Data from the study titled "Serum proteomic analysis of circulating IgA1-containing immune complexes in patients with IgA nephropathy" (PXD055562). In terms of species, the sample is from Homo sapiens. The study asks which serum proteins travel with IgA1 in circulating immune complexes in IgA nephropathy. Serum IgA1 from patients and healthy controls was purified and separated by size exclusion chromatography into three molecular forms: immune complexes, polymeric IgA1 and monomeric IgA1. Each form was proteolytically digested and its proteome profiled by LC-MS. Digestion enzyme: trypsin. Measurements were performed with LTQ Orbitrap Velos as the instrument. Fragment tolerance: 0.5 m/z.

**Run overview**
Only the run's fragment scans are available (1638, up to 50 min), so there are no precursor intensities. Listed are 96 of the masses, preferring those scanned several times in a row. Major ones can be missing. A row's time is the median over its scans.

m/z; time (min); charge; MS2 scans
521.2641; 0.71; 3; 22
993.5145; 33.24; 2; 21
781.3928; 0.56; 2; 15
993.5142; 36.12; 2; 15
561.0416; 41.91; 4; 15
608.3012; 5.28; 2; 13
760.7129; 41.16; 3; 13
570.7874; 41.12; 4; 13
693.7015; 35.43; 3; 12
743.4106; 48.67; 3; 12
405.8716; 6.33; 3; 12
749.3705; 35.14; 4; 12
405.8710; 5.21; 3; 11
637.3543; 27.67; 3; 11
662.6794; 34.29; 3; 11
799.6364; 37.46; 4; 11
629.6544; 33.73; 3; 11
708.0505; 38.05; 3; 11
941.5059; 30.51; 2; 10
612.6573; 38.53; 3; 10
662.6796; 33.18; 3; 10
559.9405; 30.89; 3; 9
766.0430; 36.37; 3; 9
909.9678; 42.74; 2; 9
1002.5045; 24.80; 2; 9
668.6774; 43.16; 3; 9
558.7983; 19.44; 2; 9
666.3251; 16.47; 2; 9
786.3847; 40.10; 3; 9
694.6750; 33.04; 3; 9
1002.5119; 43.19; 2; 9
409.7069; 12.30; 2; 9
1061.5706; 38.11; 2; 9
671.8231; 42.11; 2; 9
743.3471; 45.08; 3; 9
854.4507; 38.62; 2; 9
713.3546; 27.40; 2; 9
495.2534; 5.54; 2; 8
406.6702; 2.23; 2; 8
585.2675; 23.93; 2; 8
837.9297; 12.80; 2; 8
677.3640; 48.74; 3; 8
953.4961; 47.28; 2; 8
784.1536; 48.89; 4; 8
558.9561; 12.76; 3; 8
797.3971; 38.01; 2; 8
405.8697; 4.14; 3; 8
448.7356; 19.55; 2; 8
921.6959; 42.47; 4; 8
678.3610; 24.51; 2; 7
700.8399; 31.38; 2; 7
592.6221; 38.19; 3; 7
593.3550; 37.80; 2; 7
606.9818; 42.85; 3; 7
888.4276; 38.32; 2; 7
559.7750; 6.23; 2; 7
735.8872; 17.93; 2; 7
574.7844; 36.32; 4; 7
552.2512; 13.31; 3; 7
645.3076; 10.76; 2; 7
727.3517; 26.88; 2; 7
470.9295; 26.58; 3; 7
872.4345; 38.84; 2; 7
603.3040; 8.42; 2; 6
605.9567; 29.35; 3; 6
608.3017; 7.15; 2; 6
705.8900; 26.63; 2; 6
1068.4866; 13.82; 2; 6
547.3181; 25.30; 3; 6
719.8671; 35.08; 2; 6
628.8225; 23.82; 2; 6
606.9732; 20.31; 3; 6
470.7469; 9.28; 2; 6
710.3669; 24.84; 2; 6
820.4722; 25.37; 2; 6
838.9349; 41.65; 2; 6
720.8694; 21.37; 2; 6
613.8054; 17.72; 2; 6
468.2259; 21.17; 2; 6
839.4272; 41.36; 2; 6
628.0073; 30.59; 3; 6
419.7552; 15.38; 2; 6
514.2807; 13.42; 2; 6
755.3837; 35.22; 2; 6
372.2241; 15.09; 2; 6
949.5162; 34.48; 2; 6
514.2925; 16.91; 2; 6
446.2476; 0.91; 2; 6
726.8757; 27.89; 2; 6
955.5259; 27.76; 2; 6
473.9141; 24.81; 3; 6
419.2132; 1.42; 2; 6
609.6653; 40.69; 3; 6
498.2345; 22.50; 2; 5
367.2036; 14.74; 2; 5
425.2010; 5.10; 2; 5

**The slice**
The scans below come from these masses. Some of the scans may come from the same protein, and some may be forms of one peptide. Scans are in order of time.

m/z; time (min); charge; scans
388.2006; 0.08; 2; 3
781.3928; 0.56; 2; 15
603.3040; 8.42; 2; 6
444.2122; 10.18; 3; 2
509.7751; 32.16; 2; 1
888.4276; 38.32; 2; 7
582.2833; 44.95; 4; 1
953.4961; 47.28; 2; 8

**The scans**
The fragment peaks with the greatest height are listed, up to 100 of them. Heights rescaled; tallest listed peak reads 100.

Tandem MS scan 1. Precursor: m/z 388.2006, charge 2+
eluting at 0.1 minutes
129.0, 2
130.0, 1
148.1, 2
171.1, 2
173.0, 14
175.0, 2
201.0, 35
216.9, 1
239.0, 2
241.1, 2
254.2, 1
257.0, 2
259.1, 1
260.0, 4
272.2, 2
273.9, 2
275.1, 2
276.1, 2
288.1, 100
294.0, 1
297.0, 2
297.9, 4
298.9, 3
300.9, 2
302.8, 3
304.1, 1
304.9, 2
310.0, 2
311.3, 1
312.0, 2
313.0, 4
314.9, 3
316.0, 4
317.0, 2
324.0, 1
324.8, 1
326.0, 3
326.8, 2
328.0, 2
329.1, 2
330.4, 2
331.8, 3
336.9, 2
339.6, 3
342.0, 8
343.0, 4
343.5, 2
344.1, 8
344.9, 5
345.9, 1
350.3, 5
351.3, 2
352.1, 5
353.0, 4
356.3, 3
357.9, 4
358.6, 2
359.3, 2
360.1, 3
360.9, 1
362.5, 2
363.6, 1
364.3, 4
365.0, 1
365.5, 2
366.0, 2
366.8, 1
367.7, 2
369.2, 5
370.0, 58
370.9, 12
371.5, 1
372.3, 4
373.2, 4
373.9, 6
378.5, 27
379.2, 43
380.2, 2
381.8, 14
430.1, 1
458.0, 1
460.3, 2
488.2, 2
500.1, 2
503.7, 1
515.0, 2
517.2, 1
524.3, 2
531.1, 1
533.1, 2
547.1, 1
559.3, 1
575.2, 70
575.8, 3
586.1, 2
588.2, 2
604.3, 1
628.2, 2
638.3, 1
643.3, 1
Ion assignments: y1 +R (175.0), y2 +T (276.1), y5 +AEV (575.2), y5++ (288.1), b2 +EA (201.0), b5 +AEV (500.1), a2 (173.0), precursor-H2O++ (379.2)
Putative IDs:
#1 EAAEVTR | 0.55

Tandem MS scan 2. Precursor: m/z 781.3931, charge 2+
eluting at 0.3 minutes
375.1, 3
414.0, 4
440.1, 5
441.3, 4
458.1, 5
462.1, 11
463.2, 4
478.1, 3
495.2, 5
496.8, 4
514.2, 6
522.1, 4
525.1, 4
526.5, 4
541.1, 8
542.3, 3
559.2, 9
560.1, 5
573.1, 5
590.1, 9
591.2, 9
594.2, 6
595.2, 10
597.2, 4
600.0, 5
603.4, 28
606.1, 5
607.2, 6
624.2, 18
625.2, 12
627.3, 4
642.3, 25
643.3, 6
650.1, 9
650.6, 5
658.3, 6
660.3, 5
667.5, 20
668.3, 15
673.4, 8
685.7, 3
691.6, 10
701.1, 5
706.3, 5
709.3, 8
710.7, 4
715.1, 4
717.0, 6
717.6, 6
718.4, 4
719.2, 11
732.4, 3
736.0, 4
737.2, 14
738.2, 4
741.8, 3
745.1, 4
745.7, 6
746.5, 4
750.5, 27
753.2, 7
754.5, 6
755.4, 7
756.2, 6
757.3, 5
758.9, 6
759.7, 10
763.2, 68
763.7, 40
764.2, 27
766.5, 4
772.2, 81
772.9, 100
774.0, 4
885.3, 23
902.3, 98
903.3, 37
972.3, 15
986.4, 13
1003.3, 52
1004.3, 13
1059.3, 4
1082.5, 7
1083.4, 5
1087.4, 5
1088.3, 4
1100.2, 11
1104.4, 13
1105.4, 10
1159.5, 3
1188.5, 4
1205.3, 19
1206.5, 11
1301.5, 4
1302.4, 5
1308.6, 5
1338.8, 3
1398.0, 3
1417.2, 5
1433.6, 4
Ion assignments: y3 +NNK (375.1), y4 +S (462.1), y5 +Q (590.1), y8 +PSK (902.3), y9 +T (1003.3), y10 +T (1104.4), y11++ +T (603.4), y13 +VE (1433.6), b5 (458.1), b6 +T (559.2), b7 +T (660.3), b10 +PSK (972.3), b11 +Q (1100.2), b13 +SN (1301.5), y5-NH3 (573.1), y8-NH3 (885.3), y9-NH3 (986.4), y10-NH3 (1087.4), y11-NH3 (1188.5), b5-H2O (440.1), b6-H2O (541.1), b11-H2O (1082.5), b7-H2O or b13-H2O++ (642.3), precursor-H2O++ (772.2), y4 isotope (463.2), y8 isotope (903.3), y9 isotope (1004.3), y10-NH3 isotope (1088.3), y10 isotope (1105.4)
Putative IDs:
#1 AGVETTTPSKQSNNK | 0.99

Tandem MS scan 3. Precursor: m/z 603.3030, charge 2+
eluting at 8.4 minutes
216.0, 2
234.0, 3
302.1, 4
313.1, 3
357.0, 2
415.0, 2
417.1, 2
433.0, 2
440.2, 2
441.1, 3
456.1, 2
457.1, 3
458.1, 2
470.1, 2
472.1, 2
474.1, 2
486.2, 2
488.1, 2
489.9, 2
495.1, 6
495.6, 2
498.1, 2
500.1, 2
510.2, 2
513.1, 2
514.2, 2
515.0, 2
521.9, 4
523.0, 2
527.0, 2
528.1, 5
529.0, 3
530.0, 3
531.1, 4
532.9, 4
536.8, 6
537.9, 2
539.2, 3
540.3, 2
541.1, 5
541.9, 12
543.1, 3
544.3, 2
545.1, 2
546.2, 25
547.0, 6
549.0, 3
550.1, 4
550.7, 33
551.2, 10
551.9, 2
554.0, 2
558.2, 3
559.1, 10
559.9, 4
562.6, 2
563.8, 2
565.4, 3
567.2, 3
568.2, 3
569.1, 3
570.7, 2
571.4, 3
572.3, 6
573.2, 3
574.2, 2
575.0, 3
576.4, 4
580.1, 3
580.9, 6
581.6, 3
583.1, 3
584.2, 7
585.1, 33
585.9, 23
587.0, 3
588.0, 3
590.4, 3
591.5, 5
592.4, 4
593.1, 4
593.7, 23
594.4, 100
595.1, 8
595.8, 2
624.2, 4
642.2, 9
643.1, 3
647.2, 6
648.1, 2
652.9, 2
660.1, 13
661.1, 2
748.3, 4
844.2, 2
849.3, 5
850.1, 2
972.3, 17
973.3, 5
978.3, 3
Compared with scan 2, the neutral mass is about 356.18 Da lighter. Shared peaks include scan 2's b6, b7 and b10. Moved by the same mass: scan 2's y5 to 234.0 (y2 here), y8 to 546.2 (y5 here), y9 to 647.2 (y6 here), y10 to 748.3 (y7 here).
Ion assignments: y2 +QS (234.0), y5 +PSK (546.2), y6 +T (647.2), y7 +T (748.3), y8 +T (849.3), y9 +E (978.3), b4 (357.0), b6 +TT (559.1), b7 +T (660.1), b10 +PSK (972.3), b11++ +Q (550.7), y2-H2O (216.0), b5-H2O (440.2), b6-H2O (541.1), b7-H2O (642.2), b11-H2O++ (541.9), precursor-H2O++ (594.4), y5 isotope (547.0), b6 isotope (559.9), b7-H2O isotope (643.1), y6 isotope (648.1), b7 isotope (661.1), y8 isotope (850.1), b10 isotope (973.3)
Putative IDs:
#1 AGVETTTPSKQS | 0.99

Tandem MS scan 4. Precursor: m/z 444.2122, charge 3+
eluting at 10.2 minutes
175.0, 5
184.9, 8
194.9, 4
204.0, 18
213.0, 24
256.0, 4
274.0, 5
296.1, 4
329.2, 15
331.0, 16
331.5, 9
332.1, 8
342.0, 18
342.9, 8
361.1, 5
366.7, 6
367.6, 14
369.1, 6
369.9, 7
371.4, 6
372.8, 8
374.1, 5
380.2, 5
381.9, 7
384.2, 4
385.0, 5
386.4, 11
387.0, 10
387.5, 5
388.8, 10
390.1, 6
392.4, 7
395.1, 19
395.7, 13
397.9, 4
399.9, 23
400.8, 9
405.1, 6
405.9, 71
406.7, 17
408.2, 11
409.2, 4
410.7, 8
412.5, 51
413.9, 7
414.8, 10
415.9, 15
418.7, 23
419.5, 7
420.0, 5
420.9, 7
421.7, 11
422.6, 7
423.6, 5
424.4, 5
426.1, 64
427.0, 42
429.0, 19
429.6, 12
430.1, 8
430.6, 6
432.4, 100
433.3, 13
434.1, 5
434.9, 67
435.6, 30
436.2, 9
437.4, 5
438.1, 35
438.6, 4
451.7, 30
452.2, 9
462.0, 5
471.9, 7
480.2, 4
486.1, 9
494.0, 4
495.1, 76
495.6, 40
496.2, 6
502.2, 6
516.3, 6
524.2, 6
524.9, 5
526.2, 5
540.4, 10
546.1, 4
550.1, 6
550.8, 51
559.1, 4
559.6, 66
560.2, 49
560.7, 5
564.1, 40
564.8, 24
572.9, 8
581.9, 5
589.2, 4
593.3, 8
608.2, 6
Ion assignments: y2 +GK (204.0), y4 +GE (390.1), y5 +R (546.1), y7++ +QD (395.1), y8++ +L (451.7), y9++ +S (495.1), y10++ +E (559.6), y11+++ +P (405.9), b2 +DP (213.0), b3 +E (342.0), b4 +S (429.0), b10++ (564.1), precursor-H2O+++ (438.1)
Putative IDs:
#1 DPESLQDRGEGK | 0.99

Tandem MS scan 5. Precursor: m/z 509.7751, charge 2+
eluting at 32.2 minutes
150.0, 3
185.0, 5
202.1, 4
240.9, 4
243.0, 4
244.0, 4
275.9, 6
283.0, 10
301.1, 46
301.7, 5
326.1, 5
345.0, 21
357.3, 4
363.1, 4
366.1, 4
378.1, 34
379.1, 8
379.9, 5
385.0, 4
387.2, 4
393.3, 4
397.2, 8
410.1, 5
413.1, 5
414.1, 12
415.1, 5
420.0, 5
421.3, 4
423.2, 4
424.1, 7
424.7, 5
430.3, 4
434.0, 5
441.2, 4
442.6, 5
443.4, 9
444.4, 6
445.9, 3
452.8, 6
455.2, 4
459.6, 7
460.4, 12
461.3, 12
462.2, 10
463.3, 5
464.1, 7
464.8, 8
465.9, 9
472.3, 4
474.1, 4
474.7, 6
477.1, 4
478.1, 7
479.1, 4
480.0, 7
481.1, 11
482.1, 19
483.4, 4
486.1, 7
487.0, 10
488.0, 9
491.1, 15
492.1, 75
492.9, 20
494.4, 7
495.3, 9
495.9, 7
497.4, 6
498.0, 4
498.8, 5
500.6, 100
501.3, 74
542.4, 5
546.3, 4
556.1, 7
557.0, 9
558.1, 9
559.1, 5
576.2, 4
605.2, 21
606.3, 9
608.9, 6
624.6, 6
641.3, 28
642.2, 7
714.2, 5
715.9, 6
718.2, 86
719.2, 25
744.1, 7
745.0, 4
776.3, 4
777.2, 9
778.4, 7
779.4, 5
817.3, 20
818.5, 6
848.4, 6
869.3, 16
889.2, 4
Ion assignments: y1 +M (150.0), y3 +PM (378.1), y4 +V (477.1), y5 +K (605.2), y6 +I (718.2), y7 +V (817.3), b3 +NSV (301.1), b4 +I (414.1), b6 +KV (641.3), b8 +PM (869.3), b2-NH3 (185.0), b3-H2O (283.0), precursor-H2O++ (500.6), y3 isotope (379.1), y5 isotope (606.3), b6 isotope (642.2), y6 isotope (719.2), y7 isotope (818.5)
Putative IDs:
#1 NSVIKVPMM | 0.99

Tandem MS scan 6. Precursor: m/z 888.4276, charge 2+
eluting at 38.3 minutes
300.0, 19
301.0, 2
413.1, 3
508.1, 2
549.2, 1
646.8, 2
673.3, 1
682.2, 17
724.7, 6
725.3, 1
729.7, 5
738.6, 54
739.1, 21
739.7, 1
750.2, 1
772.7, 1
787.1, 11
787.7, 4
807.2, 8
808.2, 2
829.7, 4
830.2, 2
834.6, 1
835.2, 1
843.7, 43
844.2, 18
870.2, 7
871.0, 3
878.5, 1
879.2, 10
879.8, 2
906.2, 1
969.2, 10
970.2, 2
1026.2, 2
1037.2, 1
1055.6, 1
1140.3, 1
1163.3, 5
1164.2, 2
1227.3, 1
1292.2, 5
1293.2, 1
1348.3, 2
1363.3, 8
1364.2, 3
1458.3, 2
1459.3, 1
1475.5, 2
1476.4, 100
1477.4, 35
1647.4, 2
Ion assignments: y3 +PLA (300.0), y4 +L (413.1), y7 +HEA (750.2), y8 +G (807.2), y14 (1475.5), b7 (739.1), b8 +M (870.2), b9 +V (969.2), b10 +G (1026.2), b11 +H (1163.3), b12 +E (1292.2), b12++ (646.8), b13 +A (1363.3), b13++ (682.2), b14 +L (1476.4), b16++ +PL (843.7), y14++ or b14++ (738.6), b15++ or y15-H2O++ (787.1), precursor-H2O++ (879.2), y8 isotope (808.2), b8 isotope (871.0), b9 isotope (970.2), b11 isotope (1164.2), b12 isotope (1293.2), b13 isotope (1364.2), b14 isotope (1477.4)
Putative IDs:
#1 KGDTFSCMVGHEALPLA | 0.99

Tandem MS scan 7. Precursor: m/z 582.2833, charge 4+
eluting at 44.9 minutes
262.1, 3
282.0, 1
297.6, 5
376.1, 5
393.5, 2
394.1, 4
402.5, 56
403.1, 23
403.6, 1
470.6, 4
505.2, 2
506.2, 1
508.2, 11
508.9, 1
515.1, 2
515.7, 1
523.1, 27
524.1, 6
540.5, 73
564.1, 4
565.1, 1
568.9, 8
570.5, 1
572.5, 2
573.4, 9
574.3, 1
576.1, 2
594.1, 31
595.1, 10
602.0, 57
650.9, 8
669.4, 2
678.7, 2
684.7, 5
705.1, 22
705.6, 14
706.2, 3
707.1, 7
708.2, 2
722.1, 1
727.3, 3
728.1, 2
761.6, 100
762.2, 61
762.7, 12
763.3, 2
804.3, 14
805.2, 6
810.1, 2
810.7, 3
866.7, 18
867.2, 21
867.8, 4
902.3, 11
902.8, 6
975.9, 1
Ion assignments: y7++ (402.5), y9++ +EL (523.1), y19++ (902.8), b10 (867.2), b17++ (762.2)
Putative IDs:
#1 [Gln->pyro-Glu]-QGKKPGGSSGGGRSGELQGDEAQR | 0.75

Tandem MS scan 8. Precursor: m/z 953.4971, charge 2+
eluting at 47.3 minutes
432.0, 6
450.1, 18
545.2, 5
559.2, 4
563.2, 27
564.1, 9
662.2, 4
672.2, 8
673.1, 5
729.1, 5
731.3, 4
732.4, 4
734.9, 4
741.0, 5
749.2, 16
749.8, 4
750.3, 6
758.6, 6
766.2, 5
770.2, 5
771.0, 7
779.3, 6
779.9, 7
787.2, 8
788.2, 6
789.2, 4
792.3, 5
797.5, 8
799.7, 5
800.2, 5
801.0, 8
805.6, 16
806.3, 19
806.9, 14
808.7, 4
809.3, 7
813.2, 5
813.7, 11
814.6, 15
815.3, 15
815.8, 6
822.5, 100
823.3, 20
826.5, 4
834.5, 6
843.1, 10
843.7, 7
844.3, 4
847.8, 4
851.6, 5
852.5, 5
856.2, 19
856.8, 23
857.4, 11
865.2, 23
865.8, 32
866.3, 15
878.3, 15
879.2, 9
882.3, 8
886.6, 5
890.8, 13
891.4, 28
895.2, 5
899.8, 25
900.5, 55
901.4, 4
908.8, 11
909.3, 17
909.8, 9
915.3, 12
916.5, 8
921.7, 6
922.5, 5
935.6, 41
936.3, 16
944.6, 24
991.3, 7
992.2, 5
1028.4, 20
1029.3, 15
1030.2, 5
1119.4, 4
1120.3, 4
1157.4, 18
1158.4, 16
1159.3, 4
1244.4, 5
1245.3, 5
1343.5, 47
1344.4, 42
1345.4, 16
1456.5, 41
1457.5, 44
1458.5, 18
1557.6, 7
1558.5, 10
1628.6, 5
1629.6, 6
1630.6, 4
Ion assignments: y5 (450.1), y6 +I (563.2), y7 +V (662.2), y8 +S (749.2), y9 +E (878.3), y10 +I (991.3), y11 +Q (1119.4), y16++ (822.5), b5 (559.2), b6 +L (672.2), b7 +D (787.2), b8 +Q (915.3), b9 +I (1028.4), b10 +E (1157.4), b11 +S (1244.4), b12 +V (1343.5), b13 +I (1456.5), b14 +T (1557.6), b15 +A (1628.6), b16++ +T (865.8), y5-H2O (432.0), y6-H2O (545.2), y8-H2O (731.3), b7-NH3 (770.2), precursor-H2O++ (944.6), y6 isotope (564.1), y9 isotope (879.2), b8 isotope (916.5), y10 isotope (992.2), b9 isotope (1029.3), b10 isotope (1158.4), b11 isotope (1245.3), b12 isotope (1344.4), b15 isotope (1629.6)
Putative IDs:
#1 FDPAKLDQIESVITATSA | 0.99

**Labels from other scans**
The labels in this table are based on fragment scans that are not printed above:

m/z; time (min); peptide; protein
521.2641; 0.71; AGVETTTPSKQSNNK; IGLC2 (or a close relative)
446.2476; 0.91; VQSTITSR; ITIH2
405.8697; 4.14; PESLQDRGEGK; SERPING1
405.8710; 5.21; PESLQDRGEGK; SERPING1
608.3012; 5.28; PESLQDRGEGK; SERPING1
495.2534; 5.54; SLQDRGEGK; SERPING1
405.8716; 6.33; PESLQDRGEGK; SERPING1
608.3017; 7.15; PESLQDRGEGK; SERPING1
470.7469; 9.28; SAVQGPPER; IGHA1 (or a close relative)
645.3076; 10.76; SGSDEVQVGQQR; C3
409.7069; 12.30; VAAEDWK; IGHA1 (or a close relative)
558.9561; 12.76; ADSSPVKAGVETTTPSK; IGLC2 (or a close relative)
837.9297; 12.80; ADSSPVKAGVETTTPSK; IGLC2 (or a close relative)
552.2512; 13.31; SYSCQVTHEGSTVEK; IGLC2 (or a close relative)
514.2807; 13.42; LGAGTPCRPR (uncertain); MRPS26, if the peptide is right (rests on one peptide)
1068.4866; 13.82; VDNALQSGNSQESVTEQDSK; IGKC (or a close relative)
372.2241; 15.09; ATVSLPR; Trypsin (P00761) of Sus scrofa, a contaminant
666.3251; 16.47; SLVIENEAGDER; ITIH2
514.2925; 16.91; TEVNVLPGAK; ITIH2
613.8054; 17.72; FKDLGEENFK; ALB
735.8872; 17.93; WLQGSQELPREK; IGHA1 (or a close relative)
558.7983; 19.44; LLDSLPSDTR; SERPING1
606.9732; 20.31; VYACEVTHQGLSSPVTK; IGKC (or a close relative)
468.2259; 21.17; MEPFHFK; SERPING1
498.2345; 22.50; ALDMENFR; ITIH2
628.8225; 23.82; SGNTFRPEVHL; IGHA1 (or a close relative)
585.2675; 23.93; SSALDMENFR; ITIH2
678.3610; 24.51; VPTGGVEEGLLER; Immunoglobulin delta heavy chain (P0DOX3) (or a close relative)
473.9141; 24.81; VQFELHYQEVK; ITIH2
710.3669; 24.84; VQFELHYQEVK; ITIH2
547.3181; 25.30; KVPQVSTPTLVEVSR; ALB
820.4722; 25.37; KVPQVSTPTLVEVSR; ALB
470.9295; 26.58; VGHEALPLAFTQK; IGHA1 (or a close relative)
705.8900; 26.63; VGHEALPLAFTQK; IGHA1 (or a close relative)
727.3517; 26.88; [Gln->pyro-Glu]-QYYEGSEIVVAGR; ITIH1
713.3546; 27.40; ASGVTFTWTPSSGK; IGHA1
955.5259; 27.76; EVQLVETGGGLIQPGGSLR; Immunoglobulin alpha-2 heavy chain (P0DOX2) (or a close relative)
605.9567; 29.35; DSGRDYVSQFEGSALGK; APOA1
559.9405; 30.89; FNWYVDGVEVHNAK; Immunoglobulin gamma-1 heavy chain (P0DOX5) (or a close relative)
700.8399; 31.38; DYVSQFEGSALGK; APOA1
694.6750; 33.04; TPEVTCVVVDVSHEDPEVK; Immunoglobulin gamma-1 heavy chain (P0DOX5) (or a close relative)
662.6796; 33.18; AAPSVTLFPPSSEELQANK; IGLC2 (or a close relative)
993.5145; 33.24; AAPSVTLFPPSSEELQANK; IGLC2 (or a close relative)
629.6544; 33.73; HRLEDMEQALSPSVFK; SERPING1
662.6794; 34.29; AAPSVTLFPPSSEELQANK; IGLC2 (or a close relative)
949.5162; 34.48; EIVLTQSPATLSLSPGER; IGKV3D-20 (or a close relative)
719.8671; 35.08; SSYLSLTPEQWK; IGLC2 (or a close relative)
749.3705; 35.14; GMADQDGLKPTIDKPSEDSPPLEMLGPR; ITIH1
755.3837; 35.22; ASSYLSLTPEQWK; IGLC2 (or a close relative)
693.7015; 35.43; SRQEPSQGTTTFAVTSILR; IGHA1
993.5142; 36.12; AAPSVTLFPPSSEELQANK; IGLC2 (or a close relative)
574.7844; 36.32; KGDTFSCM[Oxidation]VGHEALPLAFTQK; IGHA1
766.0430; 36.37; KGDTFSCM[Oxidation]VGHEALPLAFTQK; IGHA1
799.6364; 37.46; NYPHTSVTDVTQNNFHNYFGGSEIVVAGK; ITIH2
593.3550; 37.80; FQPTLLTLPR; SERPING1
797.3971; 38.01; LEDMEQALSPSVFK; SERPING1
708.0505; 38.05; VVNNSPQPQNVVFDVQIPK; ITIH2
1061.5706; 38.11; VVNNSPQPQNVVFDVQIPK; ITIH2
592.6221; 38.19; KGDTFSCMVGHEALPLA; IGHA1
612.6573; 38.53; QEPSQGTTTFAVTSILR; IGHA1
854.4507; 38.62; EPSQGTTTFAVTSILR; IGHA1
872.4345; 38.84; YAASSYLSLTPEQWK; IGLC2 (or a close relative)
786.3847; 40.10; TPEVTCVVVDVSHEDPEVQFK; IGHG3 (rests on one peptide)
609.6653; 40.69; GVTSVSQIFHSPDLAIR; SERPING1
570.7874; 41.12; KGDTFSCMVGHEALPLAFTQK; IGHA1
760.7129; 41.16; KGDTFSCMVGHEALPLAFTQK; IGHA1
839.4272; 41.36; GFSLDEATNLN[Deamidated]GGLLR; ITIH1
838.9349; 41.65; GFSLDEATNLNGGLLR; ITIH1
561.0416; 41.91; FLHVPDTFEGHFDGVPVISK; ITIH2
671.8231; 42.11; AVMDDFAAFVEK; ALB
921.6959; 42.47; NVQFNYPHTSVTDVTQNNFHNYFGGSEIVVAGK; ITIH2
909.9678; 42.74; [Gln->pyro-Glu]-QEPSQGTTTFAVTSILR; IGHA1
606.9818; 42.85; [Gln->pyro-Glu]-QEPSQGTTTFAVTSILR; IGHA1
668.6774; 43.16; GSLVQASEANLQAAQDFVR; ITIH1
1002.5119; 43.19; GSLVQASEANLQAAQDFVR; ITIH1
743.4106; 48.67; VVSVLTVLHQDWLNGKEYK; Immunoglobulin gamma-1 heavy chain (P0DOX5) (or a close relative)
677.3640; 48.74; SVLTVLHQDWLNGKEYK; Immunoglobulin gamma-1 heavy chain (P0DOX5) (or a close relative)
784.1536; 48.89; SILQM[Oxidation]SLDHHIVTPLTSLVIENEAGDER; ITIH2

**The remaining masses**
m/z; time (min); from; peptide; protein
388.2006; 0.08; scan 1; EAAEVTR (uncertain); -
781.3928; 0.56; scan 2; AGVETTTPSKQSNNK; IGLC2 (or a close relative)
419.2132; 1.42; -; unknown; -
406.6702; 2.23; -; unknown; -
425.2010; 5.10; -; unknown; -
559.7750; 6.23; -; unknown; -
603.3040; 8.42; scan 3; AGVETTTPSKQS; IGLC2 (or a close relative)
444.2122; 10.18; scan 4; DPESLQDRGEGK; SERPING1
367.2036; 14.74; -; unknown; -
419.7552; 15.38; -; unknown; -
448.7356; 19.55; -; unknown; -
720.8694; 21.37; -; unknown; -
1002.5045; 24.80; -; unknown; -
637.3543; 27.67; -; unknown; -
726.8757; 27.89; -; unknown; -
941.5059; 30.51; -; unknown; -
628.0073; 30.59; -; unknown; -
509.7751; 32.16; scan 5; NSVIKVPMM; SERPING1
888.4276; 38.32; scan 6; KGDTFSCMVGHEALPLA; IGHA1
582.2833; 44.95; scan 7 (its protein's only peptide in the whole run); [Gln->pyro-Glu]-QGKKPGGSSGGGRSGELQGDEAQR (uncertain); SLCO3A1, if the peptide is right (rests on one peptide)
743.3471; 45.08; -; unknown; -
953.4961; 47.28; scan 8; FDPAKLDQIESVITATSA; ITIH2

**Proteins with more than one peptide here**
- Scans 2 and 3: 2 peptides of Immunoglobulin lambda constant 2 (IGLC2, P0DOY2). These scans cover residues 51-65 of its 106 residues. Each could also come from a close relative.
- Scans 4 and 5: 2 peptides of Plasma protease C1 inhibitor (SERPING1, P05155). These scans cover residues 33-44 and 317-325 of its 500 residues.